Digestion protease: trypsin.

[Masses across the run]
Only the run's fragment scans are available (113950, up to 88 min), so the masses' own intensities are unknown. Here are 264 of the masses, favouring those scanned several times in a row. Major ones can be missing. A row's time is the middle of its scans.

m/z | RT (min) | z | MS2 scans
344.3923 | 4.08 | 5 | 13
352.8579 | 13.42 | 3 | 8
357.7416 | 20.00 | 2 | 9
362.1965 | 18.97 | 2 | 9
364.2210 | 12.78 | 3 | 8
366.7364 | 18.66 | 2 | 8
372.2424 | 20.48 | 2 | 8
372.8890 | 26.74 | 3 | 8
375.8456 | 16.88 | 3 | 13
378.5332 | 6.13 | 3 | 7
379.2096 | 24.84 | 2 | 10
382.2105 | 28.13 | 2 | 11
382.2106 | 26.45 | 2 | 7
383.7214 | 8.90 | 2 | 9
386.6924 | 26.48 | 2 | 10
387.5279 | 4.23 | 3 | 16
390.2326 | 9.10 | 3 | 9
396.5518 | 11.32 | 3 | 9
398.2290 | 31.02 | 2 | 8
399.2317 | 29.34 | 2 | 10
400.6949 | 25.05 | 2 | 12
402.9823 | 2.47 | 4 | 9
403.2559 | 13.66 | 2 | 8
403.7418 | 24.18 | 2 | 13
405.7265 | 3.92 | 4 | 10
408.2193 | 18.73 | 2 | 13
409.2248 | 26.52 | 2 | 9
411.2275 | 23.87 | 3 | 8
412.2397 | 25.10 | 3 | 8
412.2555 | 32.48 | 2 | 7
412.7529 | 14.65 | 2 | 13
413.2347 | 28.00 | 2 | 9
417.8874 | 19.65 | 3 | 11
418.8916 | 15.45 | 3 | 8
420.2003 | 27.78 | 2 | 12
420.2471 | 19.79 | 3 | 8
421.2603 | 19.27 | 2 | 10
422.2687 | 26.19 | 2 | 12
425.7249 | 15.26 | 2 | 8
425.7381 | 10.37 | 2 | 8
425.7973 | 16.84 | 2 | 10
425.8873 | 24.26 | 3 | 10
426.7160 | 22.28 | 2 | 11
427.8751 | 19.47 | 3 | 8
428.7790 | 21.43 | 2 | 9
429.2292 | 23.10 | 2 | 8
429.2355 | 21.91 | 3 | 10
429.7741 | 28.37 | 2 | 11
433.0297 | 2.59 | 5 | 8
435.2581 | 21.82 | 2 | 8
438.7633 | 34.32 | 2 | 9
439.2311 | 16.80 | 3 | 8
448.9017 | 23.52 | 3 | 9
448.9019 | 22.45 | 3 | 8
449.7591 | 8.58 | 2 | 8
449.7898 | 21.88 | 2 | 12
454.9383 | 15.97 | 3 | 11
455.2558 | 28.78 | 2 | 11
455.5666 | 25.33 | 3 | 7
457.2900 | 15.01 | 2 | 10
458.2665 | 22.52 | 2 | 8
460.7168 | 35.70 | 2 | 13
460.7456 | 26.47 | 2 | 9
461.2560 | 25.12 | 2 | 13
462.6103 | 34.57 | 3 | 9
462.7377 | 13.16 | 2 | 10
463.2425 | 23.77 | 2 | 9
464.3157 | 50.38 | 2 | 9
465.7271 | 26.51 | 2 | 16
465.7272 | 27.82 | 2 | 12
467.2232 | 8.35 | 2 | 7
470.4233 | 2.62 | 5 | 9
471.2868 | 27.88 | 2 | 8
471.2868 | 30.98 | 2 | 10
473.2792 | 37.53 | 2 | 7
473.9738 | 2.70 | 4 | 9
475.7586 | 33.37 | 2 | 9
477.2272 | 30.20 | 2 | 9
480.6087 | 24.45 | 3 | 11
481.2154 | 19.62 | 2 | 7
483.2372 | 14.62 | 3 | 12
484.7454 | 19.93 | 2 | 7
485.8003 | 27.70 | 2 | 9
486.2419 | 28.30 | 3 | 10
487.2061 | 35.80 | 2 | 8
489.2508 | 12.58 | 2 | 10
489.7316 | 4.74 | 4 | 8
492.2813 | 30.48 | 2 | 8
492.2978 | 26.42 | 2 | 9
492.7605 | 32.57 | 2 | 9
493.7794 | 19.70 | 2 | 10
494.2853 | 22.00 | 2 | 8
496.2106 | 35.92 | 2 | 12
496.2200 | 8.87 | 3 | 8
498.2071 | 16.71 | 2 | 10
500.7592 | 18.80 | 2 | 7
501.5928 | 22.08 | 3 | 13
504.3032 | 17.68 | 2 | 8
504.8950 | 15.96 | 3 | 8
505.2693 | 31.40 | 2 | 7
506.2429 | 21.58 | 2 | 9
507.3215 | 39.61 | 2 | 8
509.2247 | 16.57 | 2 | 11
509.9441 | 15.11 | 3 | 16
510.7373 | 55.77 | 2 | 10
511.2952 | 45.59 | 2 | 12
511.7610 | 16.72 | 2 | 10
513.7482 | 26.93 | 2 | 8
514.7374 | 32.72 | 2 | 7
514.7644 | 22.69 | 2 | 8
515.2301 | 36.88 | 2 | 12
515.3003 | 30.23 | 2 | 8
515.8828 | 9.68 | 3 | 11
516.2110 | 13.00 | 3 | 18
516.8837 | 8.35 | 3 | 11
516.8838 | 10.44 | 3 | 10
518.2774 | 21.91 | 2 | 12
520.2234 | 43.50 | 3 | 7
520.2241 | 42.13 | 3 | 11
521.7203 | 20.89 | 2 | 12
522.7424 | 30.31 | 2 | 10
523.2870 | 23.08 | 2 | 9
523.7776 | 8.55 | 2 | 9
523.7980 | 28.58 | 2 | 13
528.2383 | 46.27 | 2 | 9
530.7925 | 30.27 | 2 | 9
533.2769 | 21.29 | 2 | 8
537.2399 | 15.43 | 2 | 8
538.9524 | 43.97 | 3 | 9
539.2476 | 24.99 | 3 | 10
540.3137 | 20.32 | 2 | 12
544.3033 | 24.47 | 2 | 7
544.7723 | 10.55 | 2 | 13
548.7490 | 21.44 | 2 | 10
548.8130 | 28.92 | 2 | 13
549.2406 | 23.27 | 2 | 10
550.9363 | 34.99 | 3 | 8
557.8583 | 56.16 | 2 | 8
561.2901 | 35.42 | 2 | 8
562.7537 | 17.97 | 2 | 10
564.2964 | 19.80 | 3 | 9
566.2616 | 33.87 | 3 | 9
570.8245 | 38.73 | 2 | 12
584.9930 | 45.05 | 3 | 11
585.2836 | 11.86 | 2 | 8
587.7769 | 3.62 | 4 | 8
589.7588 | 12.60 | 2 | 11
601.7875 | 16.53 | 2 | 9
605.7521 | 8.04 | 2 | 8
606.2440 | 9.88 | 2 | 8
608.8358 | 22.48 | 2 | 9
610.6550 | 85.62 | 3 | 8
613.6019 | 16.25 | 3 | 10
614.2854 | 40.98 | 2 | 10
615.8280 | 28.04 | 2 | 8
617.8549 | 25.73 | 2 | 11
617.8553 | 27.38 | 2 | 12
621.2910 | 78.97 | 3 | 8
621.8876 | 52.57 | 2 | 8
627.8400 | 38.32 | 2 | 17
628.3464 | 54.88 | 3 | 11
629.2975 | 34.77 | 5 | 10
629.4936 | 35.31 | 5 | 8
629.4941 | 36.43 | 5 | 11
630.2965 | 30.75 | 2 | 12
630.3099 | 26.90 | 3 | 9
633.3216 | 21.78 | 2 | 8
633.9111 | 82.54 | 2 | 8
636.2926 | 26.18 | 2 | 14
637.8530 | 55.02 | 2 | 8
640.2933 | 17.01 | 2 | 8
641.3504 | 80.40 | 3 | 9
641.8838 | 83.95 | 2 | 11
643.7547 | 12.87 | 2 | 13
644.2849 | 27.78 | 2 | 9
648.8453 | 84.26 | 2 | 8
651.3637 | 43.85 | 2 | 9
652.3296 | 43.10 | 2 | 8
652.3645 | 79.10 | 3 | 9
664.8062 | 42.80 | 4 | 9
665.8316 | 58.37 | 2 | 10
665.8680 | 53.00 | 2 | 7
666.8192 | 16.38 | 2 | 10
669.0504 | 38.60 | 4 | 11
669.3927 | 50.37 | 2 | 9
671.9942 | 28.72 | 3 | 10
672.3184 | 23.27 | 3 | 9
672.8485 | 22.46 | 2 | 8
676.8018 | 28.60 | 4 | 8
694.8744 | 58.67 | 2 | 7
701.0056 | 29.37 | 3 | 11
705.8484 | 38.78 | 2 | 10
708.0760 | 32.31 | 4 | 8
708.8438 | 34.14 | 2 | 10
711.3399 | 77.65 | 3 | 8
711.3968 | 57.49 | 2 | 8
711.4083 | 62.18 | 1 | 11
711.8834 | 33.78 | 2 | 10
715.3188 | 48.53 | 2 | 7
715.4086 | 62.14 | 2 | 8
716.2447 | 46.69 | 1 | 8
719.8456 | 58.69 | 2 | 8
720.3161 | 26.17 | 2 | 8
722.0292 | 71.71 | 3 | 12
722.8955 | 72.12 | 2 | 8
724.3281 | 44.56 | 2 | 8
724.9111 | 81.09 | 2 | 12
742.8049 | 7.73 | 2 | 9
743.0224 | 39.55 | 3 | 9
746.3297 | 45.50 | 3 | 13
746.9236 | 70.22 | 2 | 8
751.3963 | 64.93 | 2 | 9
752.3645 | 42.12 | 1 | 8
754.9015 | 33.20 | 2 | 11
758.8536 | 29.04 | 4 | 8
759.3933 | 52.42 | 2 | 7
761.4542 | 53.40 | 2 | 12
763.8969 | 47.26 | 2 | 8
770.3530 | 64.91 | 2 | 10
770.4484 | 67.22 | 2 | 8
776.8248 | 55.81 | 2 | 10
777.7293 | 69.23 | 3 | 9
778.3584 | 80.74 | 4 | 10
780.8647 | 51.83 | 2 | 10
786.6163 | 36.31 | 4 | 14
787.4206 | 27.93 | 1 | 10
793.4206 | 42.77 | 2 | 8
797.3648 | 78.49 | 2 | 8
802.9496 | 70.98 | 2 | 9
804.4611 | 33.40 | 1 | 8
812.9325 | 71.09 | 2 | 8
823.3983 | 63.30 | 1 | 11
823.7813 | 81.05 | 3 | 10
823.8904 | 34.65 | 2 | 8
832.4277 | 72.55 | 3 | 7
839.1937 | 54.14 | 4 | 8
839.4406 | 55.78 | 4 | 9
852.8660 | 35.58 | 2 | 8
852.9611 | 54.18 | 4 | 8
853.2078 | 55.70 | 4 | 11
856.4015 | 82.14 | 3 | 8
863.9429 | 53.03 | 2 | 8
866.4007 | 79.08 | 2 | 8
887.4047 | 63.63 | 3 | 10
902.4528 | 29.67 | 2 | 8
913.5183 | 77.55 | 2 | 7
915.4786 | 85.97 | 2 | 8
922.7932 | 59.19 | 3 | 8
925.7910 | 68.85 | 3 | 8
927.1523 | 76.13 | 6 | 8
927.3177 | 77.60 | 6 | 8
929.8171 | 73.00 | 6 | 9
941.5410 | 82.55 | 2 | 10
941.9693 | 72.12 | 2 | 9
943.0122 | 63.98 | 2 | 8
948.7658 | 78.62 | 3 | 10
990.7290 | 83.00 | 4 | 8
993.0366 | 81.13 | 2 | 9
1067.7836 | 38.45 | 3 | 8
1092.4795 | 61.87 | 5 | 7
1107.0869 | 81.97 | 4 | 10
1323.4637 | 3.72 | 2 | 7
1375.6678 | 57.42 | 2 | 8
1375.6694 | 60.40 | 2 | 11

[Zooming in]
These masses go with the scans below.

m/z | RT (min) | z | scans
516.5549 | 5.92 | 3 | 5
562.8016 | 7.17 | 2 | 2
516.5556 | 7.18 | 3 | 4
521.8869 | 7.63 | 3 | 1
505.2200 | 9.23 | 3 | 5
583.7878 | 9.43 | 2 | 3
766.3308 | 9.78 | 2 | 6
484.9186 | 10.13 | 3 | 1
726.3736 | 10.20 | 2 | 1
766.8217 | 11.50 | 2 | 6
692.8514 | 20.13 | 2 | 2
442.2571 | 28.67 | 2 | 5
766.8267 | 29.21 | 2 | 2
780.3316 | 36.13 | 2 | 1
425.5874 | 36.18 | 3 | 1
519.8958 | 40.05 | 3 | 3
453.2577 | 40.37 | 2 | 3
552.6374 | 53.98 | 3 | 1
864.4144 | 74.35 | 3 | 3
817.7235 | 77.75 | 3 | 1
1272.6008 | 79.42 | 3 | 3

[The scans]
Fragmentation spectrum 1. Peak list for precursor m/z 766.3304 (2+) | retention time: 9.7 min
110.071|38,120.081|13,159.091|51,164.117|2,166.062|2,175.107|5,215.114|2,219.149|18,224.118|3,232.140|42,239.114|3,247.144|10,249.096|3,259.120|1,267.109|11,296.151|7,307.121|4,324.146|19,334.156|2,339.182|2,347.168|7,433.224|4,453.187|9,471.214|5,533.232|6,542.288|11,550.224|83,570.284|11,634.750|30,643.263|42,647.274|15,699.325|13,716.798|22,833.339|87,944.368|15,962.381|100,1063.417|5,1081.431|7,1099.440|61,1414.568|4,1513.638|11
Assigned peaks:
- y2, 232.14
- y3, 347.17
- y5, 533.23
- y6, 647.27
- y8, 833.34
- y9, 962.38
- y10, 1099.44
- y10²⁺, 550.22
- y11²⁺, 643.26
- y12²⁺, 716.80
- b2, 247.14
- b3, 433.22
- b4, 570.28
- b5, 699.33
- y2-NH3, 215.11
- y9-H2O, 944.37
- y10-H2O, 1081.43
- y11-NH3²⁺, 634.75
- y12-H2O, 1414.57
- a2, 219.15
- a4, 542.29
- int HE-CO, 239.11
- int HE-H2O, 249.10
- int HE, 267.11
- int WH-CO, 296.15
- int WH, 324.15
- int FW, 334.16
- int WHE, 453.19
- int FWH, 471.21
- immonium H, 110.07
- immonium F, 120.08
- immonium W, 159.09
Peptide matches: {"VFWHEGENGEDGR": "confident, 99%"}

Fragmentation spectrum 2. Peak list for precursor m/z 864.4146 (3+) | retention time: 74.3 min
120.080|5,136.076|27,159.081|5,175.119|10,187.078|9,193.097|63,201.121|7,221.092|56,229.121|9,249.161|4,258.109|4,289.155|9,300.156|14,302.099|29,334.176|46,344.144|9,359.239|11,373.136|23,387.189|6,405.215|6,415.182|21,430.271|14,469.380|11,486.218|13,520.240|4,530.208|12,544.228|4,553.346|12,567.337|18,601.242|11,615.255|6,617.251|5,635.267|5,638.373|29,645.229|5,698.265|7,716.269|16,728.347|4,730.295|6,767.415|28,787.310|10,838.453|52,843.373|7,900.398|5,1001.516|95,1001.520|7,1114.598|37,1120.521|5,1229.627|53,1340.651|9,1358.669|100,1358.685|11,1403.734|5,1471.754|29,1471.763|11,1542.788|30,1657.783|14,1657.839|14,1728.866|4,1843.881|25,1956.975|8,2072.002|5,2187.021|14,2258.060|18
Assigned peaks:
- y1, 175.12
- y3, 359.24
- y5, 567.34
- y6, 638.37
- y7, 767.42
- y8, 838.45
- y9, 1001.52
- y10, 1114.60
- y11, 1229.63
- y12, 1358.67
- y13, 1471.75
- y14, 1542.79
- y16, 1728.87
- y17, 1843.88
- y18, 1956.98
- y19, 2072.00
- y20, 2187.02
- y21, 2258.06
- b2, 221.09
- b3, 334.18
- b4, 405.22
- b5, 520.24
- b6, 635.27
- y12-H2O, 1340.65
- y21-H2O²⁺, 1120.52
- b6-H2O, 617.25
- a2, 193.10
- int ADA, 258.11
- int LAD, 300.16
- int ADD, 302.10
- int DDI, 344.14
- int DADA, 373.14
- int LADD, 415.18
- immonium Y, 136.08
Peptide matches: {"GYLADDIDADAIEDIYAEAHAAIR": "confident, 99%"}

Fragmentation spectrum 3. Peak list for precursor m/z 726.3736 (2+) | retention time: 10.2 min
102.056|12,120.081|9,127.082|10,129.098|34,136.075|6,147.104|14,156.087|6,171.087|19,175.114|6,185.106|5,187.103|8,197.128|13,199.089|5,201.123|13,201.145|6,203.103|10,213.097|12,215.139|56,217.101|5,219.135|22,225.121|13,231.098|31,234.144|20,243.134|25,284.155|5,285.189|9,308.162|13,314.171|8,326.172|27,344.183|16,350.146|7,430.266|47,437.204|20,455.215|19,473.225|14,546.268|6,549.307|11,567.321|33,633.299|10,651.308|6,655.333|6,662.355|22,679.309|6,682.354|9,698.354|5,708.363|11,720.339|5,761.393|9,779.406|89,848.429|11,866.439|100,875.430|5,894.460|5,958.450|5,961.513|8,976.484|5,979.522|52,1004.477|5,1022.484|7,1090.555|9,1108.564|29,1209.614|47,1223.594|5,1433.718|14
Assigned peaks:
- y2, 234.14
- y4, 430.27
- y5, 567.32
- y6, 682.35
- y7, 779.41
- y8, 866.44
- y9, 979.52
- y10, 1108.56
- y11, 1209.61
- b2, 243.13
- b3, 344.18
- b4, 473.23
- b9, 1022.48
- y7-H2O, 761.39
- y8-H2O, 848.43
- y9-H2O, 961.51
- y10-H2O, 1090.56
- y10-NH3²⁺, 546.27
- b2-H2O, 225.12
- b3-H2O, 326.17
- b4-H2O, 455.22
- b6-H2O, 655.33
- b9-H2O, 1004.48
- a1, 102.06
- a2, 215.14
- int PV, 197.13
- int LS, 201.12
- int TE-CO, 203.10
- int TE, 231.10
- int PDH, 350.15
- int PDHPVS, 633.30
Peptide matches: {"ELTELSPDHPVSK": "confident, 99%"}

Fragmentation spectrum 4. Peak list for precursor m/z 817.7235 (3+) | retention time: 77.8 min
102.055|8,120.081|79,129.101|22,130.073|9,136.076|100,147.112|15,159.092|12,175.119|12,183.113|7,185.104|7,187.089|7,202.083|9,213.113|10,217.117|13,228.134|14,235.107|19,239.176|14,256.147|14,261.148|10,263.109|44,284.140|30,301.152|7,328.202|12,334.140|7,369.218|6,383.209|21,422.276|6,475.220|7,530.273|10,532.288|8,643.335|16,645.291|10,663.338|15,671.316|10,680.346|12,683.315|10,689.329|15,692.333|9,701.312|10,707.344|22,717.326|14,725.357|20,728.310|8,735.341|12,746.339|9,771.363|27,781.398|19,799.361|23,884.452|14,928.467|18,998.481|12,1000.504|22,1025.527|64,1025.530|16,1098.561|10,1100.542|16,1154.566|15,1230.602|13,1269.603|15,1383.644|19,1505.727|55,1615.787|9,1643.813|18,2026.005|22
Assigned peaks:
- y1, 147.11
- y3, 422.28
- y6, 781.40
- y7, 928.47
- y8, 1025.53
- y9, 1154.57
- y10, 1269.60
- y11, 1383.64
- y11²⁺, 692.33
- y13, 1643.81
- y16, 2026.01
- y1-H2O, 129.10
- y5-NH3, 663.34
- y11-H2O²⁺, 683.32
- a2, 235.11
- int PWV, 383.21
- int EPFT, 475.22
- int PWVF, 530.27
- immonium E, 102.06
- immonium F, 120.08
- immonium Y, 136.08
- immonium W, 159.09
Peptide matches: {"FDYPWVFLNDEPFTEEFKK": "confident, 99%"}

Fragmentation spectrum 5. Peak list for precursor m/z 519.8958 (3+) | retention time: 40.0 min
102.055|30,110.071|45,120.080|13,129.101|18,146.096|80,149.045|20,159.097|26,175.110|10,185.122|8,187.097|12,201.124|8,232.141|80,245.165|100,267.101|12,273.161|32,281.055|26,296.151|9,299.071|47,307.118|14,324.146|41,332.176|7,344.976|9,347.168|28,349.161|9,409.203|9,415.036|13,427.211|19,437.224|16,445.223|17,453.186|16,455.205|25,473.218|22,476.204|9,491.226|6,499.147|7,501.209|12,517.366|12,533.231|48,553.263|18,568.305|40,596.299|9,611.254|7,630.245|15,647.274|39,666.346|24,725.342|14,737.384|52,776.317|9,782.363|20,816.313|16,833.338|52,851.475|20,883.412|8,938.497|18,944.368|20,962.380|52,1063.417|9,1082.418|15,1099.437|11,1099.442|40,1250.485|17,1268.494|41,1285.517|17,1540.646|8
Compared with scan 1, the neutral mass is about 26.02 Da heavier. Shared peaks include scan 1's y2, y3, y5, y6, y8, y9 and y10. Shifted by that mass: scan 1's b2 to 273.16, b4 to 596.30, b5 to 725.34.
Assigned peaks:
- y2, 232.14
- y3, 347.17
- y5, 533.23
- y6, 647.27
- y7, 776.32
- y8, 833.34
- y9, 962.38
- y10, 1099.44
- y11, 1285.52
- b2, 273.16
- b4, 596.30
- b5, 725.34
- b6, 782.36
- y6-NH3, 630.25
- y8-NH3, 816.31
- y9-H2O, 944.37
- y10-NH3, 1082.42
- y11-NH3, 1268.49
- a2, 245.17
- a4, 568.31
- int WH-CO, 296.15
- int WH, 324.15
- int WHE, 453.19
- immonium E, 102.06
- immonium H, 110.07
- immonium F, 120.08
Peptide matches: {"(+26)-VFWHEGENGEDGR": "probable, 85%", "anything else": "unlikely, 15%"}

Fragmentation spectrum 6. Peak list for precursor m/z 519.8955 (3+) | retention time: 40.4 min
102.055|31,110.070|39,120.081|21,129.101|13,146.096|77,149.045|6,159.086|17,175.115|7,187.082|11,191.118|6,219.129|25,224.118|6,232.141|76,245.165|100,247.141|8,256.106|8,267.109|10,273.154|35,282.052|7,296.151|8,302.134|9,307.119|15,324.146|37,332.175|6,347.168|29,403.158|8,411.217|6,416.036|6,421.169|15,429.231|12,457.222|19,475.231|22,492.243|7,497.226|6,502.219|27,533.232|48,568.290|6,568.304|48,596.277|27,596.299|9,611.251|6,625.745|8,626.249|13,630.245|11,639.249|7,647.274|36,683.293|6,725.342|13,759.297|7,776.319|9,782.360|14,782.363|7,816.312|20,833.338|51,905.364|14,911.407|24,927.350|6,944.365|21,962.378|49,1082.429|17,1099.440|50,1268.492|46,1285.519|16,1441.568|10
The same precursor as scan 5 and at about the same time. The peaks in common include scan 5's y3, y5, y6, y7, y8, y9, y10 and y11.
Assigned peaks:
- y2, 232.14
- y3, 347.17
- y5, 533.23
- y6, 647.27
- y7, 776.32
- y8, 833.34
- y9, 962.38
- y10, 1099.44
- y11, 1285.52
- b4, 596.30
- b5, 725.34
- b6, 782.36
- b7, 911.41
- y6-NH3, 630.25
- y7-NH3, 759.30
- y8-NH3, 816.31
- y9-H2O, 944.37
- y11-NH3, 1268.49
- a2, 245.17
- a4, 568.30
- int HE, 267.11
- int WH-CO, 296.15
- int WH, 324.15
- immonium E, 102.06
- immonium H, 110.07
- immonium F, 120.08
Peptide matches: {"(+26)-VFWHEGENGEDGR": "likely, 80%", "anything else": "unlikely, 20%"}

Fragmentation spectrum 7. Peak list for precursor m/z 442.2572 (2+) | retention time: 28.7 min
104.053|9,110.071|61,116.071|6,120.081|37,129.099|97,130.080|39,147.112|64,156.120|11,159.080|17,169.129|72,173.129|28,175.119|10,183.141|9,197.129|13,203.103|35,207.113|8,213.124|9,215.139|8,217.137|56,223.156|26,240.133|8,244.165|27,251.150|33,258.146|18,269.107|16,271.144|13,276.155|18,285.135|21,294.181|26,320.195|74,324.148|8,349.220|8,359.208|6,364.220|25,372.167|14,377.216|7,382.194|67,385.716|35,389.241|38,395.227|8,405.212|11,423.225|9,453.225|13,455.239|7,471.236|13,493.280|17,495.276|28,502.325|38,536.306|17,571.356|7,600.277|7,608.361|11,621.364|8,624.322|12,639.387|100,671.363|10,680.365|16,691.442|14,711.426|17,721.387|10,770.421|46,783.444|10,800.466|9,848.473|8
Assigned peaks:
- y1, 147.11
- y2, 276.16
- y3, 389.24
- y4, 502.33
- y5, 639.39
- y5²⁺, 320.20
- y6, 770.42
- y6²⁺, 385.72
- b3, 382.19
- b4, 495.28
- b5, 608.36
- y2-H2O, 258.15
- a2, 217.14
- int HI-CO, 223.16
- int HI, 251.15
- int MH, 269.11
- int HIIE, 493.28
- immonium M, 104.05
- immonium H, 110.07
Peptide matches: {"LMHIIEK": "confident, 99%"}

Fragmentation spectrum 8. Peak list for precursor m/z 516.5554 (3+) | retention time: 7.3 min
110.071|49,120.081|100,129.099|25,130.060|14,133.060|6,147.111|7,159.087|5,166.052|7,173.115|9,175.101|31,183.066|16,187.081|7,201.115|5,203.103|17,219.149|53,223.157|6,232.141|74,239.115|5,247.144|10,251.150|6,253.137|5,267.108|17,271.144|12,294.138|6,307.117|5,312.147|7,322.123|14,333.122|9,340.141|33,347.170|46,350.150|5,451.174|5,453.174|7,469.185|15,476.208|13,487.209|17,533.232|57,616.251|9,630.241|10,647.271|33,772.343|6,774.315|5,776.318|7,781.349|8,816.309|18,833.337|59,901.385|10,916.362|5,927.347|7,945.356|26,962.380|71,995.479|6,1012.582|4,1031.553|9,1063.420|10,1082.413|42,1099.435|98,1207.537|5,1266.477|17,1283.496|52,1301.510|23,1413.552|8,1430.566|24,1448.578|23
Against scan 1, the neutral mass is about 16.00 Da heavier. Shared peaks include scan 1's b2, y2, y3, y5, y6, y8, y9 and y10.
Assigned peaks:
- y2, 232.14
- y3, 347.17
- y4, 476.21
- y5, 533.23
- y6, 647.27
- y7, 776.32
- y8, 833.34
- y9, 962.38
- y10, 1099.44
- y11, 1301.51
- y12, 1448.58
- b2, 247.14
- b6, 772.34
- b7, 901.39
- y6-NH3, 630.24
- y8-NH3, 816.31
- y9-NH3, 945.36
- y10-NH3, 1082.41
- y11-H2O, 1283.50
- y12-H2O, 1430.57
- a2, 219.15
- int HE-CO, 239.12
- int HE, 267.11
- int W(ox)H-CO, 312.15
- int W(ox)H, 340.14
- int FW(ox), 350.15
- int W(ox)HE-H2O, 451.17
- int HEGE, 453.17
- int W(ox)HE, 469.19
- int FW(ox)H, 487.21
- int FW(ox)HE, 616.25
- immonium H, 110.07
- immonium F, 120.08
Peptide matches: {"VFW(ox)HEGENGEDGR": "probable, 85%", "VFWH(ox)EGENGEDGR": "unlikely, 5%"}
The peaks do not settle the modification site.

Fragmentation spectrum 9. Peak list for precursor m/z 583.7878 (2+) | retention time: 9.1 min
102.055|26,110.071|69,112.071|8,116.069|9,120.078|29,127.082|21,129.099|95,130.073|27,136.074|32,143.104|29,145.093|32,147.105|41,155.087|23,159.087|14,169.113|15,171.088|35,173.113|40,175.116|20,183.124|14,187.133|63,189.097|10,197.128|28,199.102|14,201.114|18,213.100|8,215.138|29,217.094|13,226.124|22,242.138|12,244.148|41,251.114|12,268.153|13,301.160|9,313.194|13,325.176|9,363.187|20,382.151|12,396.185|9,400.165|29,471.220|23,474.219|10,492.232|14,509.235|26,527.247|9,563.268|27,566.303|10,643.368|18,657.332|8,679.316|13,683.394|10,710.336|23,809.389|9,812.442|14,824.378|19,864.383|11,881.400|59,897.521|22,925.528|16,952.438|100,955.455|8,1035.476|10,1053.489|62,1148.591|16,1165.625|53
Assigned peaks:
- y3, 363.19
- y4, 492.23
- y5, 563.27
- y6, 710.34
- y7, 824.38
- y8, 881.40
- y9, 952.44
- y10, 1053.49
- y10²⁺, 527.25
- b2, 215.14
- y4-H2O, 474.22
- y10-H2O, 1035.48
- b2-H2O, 197.13
- b7-H2O, 657.33
- immonium E, 102.06
Peptide matches: {"ITAGNFAESEK": "confident, 99%"}

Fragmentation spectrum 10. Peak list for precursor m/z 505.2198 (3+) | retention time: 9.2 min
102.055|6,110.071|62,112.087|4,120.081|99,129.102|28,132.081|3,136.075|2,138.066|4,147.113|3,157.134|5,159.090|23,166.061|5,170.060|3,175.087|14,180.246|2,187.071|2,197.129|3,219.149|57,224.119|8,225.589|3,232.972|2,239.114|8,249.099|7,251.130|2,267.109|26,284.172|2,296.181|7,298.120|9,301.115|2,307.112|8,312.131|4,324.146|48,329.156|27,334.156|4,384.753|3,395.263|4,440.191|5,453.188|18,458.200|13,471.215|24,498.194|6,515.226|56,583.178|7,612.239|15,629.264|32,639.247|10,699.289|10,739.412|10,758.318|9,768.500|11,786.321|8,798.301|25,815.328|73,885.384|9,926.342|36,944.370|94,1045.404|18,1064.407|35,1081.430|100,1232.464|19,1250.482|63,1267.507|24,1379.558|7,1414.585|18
Relative to scan 1, the neutral mass is about 18.01 Da lighter. Shifted by that mass: that scan's y3 to 329.16, y5 to 515.23, y6 to 629.26, y8 to 815.33, y9 to 944.37.
Assigned peaks:
- y3, 329.16
- y4, 458.20
- y5, 515.23
- y6, 629.26
- y8, 815.33
- y9, 944.37
- y10, 1081.43
- y11, 1267.51
- y12, 1414.59
- b7, 885.38
- y3-NH3, 312.13
- y4-H2O, 440.19
- y5-NH3, 498.19
- y6-NH3, 612.24
- y8-NH3, 798.30
- y10-NH3, 1064.41
- y11-NH3, 1250.48
- a2, 219.15
- int EG, 187.07
- int HE-CO, 239.11
- int HE-H2O, 249.10
- int HE, 267.11
- int GEN, 301.12
- int WH, 324.15
- int FW, 334.16
- int WHE, 453.19
- int FWH, 471.22
- immonium E, 102.06
- immonium H, 110.07
- immonium R-NH3, 112.09
- immonium F, 120.08
- immonium W, 159.09
Peptide matches: {"VFWHEGENGED(-h2o)GR": "probable, 85%", "anything else": "unlikely, 15%"}

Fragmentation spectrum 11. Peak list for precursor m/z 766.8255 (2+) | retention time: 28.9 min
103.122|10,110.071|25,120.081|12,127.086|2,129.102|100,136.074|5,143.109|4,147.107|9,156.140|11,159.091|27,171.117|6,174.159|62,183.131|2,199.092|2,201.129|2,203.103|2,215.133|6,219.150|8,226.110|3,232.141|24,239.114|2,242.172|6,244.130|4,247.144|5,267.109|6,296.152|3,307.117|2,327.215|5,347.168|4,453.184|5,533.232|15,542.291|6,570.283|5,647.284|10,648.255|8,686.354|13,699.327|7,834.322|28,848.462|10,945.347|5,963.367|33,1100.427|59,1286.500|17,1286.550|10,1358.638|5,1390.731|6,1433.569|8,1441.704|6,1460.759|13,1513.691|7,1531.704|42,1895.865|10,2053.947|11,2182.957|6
Against scan 1, the neutral mass is about 0.99 Da heavier. The peaks in common include that scan's b2, b4, b5, y2, y3 and y5. Shifted by that mass: that scan's y6 to 648.26, y8 to 834.32, y9 to 963.37, y10 to 1100.43.
Assigned peaks:
- y2, 232.14
- y3, 347.17
- y5, 533.23
- y6, 648.26
- y8, 834.32
- y9, 963.37
- y10, 1100.43
- y11, 1286.50
- y12, 1433.57
- b2, 247.14
- b4, 570.28
- b5, 699.33
- y9-H2O, 945.35
- a2, 219.15
- a4, 542.29
- int HE-CO, 239.11
- int HE, 267.11
- immonium H, 110.07
- immonium F, 120.08
- immonium W, 159.09
Peptide matches: {"VFWHEGEN(deam)GEDGR": "confident, 98%"}

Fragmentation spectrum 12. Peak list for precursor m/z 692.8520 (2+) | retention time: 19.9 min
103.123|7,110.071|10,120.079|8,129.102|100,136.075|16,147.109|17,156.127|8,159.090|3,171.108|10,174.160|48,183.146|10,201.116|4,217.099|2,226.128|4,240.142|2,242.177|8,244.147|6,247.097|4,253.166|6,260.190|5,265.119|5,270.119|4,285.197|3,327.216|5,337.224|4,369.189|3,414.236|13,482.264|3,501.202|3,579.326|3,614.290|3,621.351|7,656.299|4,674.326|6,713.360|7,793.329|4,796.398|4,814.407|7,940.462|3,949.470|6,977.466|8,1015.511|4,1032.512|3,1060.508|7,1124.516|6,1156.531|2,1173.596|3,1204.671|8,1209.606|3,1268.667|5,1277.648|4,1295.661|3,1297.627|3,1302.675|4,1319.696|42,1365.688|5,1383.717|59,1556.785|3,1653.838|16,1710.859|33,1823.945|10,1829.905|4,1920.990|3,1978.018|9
Assigned peaks:
- y10, 1268.67
- b4, 501.20
- b5, 614.29
- b6, 713.36
- b7, 814.41
- b8, 977.47
- b9, 1124.52
- y1-H2O, 129.10
- y10-CH4SO, 1204.67
- b7-H2O, 796.40
- b9-CH4SO, 1060.51
- b10-CH4SO, 1173.60
- a8, 949.47
- immonium Y, 136.08
Peptide matches: {"DRNDIVTYM(ox)LK with an M+1 precursor": "possible, 45%", "DRNDLVTYM(ox)LK with an M+1 precursor": "possible, 45%"}
These differ only by I and L, which have the same mass.

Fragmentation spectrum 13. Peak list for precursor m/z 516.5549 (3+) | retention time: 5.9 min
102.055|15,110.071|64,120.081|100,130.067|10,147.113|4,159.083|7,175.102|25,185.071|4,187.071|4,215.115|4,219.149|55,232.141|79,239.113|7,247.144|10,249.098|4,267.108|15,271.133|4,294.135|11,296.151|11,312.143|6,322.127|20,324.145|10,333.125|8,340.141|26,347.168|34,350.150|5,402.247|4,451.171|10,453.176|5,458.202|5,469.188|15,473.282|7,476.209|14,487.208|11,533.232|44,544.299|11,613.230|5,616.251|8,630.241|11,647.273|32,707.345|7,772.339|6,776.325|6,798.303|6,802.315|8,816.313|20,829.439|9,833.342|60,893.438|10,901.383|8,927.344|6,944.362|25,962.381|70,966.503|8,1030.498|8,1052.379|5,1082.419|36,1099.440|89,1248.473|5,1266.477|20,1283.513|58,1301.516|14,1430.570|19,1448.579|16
The same precursor as scan 8. Shared peaks include scan 8's y4, y5, y6, y8, y9, y10, y11 and y12.
Assigned peaks:
- y2, 232.14
- y3, 347.17
- y4, 476.21
- y5, 533.23
- y6, 647.27
- y8, 833.34
- y9, 962.38
- y10, 1099.44
- y11, 1301.52
- y12, 1448.58
- b2, 247.14
- b6, 772.34
- b7, 901.38
- y2-NH3, 215.12
- y4-H2O, 458.20
- y6-NH3, 630.24
- y8-NH3, 816.31
- y9-H2O, 944.36
- y10-NH3, 1082.42
- y11-H2O, 1283.51
- y12-H2O, 1430.57
- a2, 219.15
- int EG, 187.07
- int HE-CO, 239.11
- int HE-H2O, 249.10
- int HE, 267.11
- int W(ox)H-CO, 312.14
- int W(ox)H, 340.14
- int FW(ox), 350.15
- int HEGE, 453.18
- int FW(ox)H, 487.21
- int FW(ox)HE, 616.25
- immonium E, 102.06
- immonium H, 110.07
- immonium F, 120.08
Peptide matches: {"VFW(ox)HEGENGEDGR": "probable, 85%", "anything else": "unlikely, 15%"}

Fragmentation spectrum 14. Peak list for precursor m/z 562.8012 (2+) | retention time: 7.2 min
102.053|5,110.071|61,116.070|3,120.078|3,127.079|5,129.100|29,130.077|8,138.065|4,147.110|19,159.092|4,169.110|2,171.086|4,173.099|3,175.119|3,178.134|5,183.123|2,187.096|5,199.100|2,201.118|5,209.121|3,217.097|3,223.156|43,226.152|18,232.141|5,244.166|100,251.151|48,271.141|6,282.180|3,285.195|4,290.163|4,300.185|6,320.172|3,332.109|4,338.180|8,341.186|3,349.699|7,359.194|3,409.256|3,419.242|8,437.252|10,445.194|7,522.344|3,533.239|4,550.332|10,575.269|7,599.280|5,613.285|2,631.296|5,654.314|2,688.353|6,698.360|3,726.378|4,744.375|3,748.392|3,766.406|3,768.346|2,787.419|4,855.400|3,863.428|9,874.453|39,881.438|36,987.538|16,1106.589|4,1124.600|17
Assigned peaks:
- y2, 244.17
- y3, 359.19
- y5, 575.27
- y6, 688.35
- y7, 787.42
- y8, 874.45
- y9, 987.54
- b2, 251.15
- b3, 338.18
- b4, 437.25
- b5, 550.33
- b7, 766.41
- b8, 881.44
- y3-H2O, 341.19
- b3-H2O, 320.17
- b4-H2O, 419.24
- b8-H2O, 863.43
- a2, 223.16
- a4, 409.26
- a5, 522.34
- prec, 1124.60
- int SED, 332.11
- int ISED, 445.19
- immonium H, 110.07
Peptide matches: {"HLSVISEDPK": "confident, 99%"}

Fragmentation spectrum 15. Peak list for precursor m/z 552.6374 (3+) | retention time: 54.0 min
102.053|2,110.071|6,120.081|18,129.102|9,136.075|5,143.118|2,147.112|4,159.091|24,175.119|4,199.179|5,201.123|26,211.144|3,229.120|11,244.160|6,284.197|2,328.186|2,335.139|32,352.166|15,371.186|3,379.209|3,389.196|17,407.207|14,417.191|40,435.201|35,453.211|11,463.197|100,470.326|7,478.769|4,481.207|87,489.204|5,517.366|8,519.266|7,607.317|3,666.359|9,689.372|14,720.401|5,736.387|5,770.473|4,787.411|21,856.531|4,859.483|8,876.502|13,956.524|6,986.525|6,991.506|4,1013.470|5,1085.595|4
Assigned peaks:
- y1, 175.12
- y4, 519.27
- y6, 689.37
- y8, 859.48
- y9, 956.52
- y9²⁺, 478.77
- immonium W, 159.09
Peptide matches: {"LNTGAEIPGIGLGTWR with an M+1 precursor": "likely, 65%", "anything else": "unlikely, 35%"}

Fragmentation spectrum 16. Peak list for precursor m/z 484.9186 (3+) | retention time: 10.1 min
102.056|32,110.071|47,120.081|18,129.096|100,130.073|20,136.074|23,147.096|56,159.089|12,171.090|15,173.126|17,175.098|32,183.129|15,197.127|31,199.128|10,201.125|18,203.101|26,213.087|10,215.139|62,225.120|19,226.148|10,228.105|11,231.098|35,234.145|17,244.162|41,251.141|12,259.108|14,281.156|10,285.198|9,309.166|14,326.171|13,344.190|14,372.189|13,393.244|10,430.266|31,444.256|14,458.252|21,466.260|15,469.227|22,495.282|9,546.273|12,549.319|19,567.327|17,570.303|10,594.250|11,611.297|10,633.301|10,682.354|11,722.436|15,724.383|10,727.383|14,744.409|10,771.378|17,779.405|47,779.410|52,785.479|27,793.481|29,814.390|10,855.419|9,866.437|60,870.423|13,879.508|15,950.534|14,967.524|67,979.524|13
Assigned peaks:
- y2, 234.15
- y4, 430.27
- y5, 567.33
- y6, 682.35
- y7, 779.41
- y8, 866.44
- y9, 979.52
- y5-H2O, 549.32
- y10-NH3²⁺, 546.27
- b3-H2O, 326.17
- a1, 102.06
- a2, 215.14
- int PDHPVS, 633.30
- immonium H, 110.07
Peptide matches: {"ELTELSPDHPVSK with an M+1 precursor": "confident, 98%"}

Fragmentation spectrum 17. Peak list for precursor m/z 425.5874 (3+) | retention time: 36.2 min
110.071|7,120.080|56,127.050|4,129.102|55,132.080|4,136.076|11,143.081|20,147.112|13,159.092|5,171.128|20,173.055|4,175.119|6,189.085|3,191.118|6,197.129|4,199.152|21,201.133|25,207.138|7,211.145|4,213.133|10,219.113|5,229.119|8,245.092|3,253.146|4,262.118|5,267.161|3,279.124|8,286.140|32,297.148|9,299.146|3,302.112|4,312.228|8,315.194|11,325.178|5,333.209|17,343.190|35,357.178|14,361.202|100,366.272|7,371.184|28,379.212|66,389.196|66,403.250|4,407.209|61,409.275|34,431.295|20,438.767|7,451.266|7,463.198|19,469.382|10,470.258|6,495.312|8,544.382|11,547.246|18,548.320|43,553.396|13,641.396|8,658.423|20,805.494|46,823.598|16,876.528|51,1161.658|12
Assigned peaks:
- y1, 147.11
- y4, 431.30
- y5, 544.38
- y6, 658.42
- y7, 805.49
- y7²⁺, 403.25
- y8, 876.53
- y8²⁺, 438.77
- y9²⁺, 495.31
- y11, 1161.66
- b3, 286.14
- b5, 470.26
- y1-H2O, 129.10
- y6-NH3, 641.40
- int GDLA, 357.18
- immonium F, 120.08
Peptide matches: {"IGDLAFNLGVKK": "confident, 99%"}

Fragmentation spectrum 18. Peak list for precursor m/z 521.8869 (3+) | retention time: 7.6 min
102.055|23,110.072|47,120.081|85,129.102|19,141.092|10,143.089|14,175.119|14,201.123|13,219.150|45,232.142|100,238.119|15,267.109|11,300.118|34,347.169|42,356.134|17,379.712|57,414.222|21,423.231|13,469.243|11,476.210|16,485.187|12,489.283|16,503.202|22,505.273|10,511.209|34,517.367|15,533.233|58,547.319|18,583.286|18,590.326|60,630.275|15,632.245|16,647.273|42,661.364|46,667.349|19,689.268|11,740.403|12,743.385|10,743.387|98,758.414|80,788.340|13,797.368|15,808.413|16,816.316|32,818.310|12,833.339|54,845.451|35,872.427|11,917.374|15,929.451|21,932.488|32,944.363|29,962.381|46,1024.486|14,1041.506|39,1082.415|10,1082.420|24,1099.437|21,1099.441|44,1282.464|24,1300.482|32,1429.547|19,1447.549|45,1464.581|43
Compared with scan 1, this peptide measures about 31.99 Da heavier. The peaks in common include that scan's y2, y3, y5, y6, y8, y9 and y10.
Assigned peaks:
- y1, 175.12
- y2, 232.14
- y3, 347.17
- y4, 476.21
- y5, 533.23
- y6, 647.27
- y8, 833.34
- y9, 962.38
- y10, 1099.44
- y12, 1464.58
- b6, 788.34
- b7, 917.37
- y8-NH3, 816.32
- y9-H2O, 944.36
- y10-NH3, 1082.42
- y11-NH3, 1300.48
- y12-NH3, 1447.55
- a2, 219.15
- int HE, 267.11
- int W(diox)H, 356.13
- int FW(diox)H, 503.20
- int FW(diox)HE, 632.25
- immonium E, 102.06
- immonium H, 110.07
- immonium F, 120.08
Peptide matches: {"VFW(diox)HEGENGEDGR": "probable, 85%", "anything else": "unlikely, 15%"}

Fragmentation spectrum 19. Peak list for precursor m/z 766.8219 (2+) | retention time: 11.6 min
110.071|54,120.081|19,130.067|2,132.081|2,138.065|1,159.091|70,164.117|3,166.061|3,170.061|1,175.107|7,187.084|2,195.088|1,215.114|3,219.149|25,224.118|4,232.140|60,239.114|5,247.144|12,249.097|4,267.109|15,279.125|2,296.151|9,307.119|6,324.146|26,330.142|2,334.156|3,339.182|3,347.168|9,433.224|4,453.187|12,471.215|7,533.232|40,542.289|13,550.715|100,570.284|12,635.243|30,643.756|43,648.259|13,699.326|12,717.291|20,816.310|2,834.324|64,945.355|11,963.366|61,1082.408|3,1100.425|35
Same precursor as scan 11, but 17 min earlier. Recurring here: that scan's b5, y2, y3, y5, y6, y8, y9 and y10.
Assigned peaks:
- y2, 232.14
- y3, 347.17
- y5, 533.23
- y6, 648.26
- y8, 834.32
- y9, 963.37
- y10, 1100.43
- y10²⁺, 550.72
- y11²⁺, 643.76
- y12²⁺, 717.29
- b2, 247.14
- b3, 433.22
- b4, 570.28
- b5, 699.33
- y2-NH3, 215.11
- y3-NH3, 330.14
- y8-H2O, 816.31
- y9-H2O, 945.36
- y10-H2O, 1082.41
- y11-NH3²⁺, 635.24
- a2, 219.15
- a4, 542.29
- int HE-CO, 239.11
- int HE-H2O, 249.10
- int HE, 267.11
- int WH-CO, 296.15
- int WH, 324.15
- int FW, 334.16
- int WHE, 453.19
- int FWH, 471.22
- immonium H, 110.07
- immonium F, 120.08
- immonium W, 159.09
Peptide matches: {"VFWHEGEN(deam)GEDGR": "confident, 99%"}

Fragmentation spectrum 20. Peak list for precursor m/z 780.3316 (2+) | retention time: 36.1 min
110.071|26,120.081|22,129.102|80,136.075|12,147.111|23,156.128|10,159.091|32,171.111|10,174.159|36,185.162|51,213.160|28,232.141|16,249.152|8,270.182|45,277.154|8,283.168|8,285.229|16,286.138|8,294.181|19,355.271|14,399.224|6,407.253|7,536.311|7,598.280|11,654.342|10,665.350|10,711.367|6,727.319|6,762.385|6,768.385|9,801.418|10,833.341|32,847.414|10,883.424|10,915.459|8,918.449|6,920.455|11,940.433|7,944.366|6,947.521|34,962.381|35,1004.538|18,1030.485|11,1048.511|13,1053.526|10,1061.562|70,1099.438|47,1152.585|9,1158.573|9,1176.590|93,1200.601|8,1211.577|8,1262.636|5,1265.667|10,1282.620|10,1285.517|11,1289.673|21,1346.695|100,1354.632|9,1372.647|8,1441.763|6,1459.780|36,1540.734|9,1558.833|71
Assigned peaks:
- y2, 232.14
- y8, 833.34
- y9, 962.38
- y10, 1099.44
- y11, 1285.52
- b4, 598.28
- b5, 727.32
- y9-H2O, 944.37
- immonium H, 110.07
- immonium F, 120.08
- immonium W, 159.09
Peptide matches: {"(fo)-VFWHEGENGEDGR": "unlikely, 25%", "anything else": "likely, 75%"}

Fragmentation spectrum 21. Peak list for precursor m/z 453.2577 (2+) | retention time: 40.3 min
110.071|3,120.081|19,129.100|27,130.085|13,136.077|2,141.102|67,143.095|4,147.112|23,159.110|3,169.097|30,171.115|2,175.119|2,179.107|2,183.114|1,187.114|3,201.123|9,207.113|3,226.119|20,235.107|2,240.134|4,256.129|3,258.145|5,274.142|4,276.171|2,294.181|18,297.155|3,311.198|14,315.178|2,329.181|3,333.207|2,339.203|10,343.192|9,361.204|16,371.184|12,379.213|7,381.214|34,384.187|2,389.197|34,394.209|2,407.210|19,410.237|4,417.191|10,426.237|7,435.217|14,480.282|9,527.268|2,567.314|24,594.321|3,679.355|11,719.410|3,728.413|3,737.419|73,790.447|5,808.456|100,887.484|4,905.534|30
Assigned peaks:
- y1, 147.11
- y2, 294.18
- y3, 381.21
- y4, 480.28
- y5, 567.31
- y7, 737.42
- y8, 808.46
- b2, 169.10
- b3, 226.12
- b4, 339.20
- b5, 426.24
- y1-NH3, 130.09
- y2-H2O, 276.17
- y7-H2O, 719.41
- y8-H2O, 790.45
- b7-H2O, 594.32
- a2, 141.10
- int LS-H2O, 183.11
- int LS, 201.12
- int SF-CO, 207.11
- int SF, 235.11
- int GLS-H2O, 240.13
- int SVS-H2O, 256.13
- int GLS, 258.15
- int SVS, 274.14
- int AGLS, 329.18
- immonium F, 120.08
Peptide matches: {"PAGLSVSFK": "confident, 99%"}

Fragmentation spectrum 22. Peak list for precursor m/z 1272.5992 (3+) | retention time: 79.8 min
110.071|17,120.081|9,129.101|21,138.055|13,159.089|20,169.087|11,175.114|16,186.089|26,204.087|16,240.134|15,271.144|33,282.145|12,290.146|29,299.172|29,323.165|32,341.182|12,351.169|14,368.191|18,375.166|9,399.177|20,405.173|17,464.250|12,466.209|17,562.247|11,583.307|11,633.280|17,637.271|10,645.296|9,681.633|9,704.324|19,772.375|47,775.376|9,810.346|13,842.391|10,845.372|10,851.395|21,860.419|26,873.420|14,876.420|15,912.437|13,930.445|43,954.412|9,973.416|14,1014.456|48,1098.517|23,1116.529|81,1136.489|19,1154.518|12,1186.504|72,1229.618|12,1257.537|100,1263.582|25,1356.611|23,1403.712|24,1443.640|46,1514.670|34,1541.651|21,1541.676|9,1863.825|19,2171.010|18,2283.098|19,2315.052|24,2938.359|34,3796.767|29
Assigned peaks:
- y2, 290.15
- y3, 405.17
- y5, 633.28
- y6, 704.32
- y7, 851.40
- y8, 1014.46
- y10, 1186.50
- y11, 1257.54
- y12, 1356.61
- y13, 1443.64
- y14, 1514.67
- y21, 2315.05
- b2, 186.09
- b3, 299.17
- b3-NH3, 282.15
- b4-H2O, 368.19
- b6-NH3, 583.31
- b8-NH3, 860.42
- b19-H2O, 2171.01
- int PNY, 375.17
- immonium H, 110.07
- immonium F, 120.08
- immonium W, 159.09
Peptide matches: {"QGISLTNYWSLTHPSEPNYLASVAGDYFALDDDR": "probable, 90%"}

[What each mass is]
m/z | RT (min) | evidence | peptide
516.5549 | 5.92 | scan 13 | VFW(ox)HEGENGEDGR
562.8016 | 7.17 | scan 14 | HLSVISEDPK
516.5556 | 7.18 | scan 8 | VFW(ox)HEGENGEDGR (site uncertain)
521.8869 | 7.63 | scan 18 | VFW(diox)HEGENGEDGR
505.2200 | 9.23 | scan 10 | VFWHEGENGED(-h2o)GR
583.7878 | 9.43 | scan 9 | ITAGNFAESEK
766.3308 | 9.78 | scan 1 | VFWHEGENGEDGR
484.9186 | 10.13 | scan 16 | ELTELSPDHPVSK with an M+1 precursor
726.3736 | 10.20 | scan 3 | ELTELSPDHPVSK
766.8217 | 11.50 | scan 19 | VFWHEGEN(deam)GEDGR
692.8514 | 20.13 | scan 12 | DRNDIVTYM(ox)LK with an M+1 precursor (I or L uncertain)
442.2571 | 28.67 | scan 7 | LMHIIEK
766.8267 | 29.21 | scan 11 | VFWHEGEN(deam)GEDGR
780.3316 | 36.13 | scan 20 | (fo)-VFWHEGENGEDGR (only a guess)
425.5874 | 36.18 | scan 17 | IGDLAFNLGVKK
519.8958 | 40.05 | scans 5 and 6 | (+26)-VFWHEGENGEDGR
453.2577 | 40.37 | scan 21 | PAGLSVSFK
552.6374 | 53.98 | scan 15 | LNTGAEIPGIGLGTWR with an M+1 precursor (uncertain)
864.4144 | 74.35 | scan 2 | GYLADDIDADAIEDIYAEAHAAIR
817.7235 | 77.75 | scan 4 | FDYPWVFLNDEPFTEEFKK
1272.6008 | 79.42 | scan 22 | QGISLTNYWSLTHPSEPNYLASVAGDYFALDDDR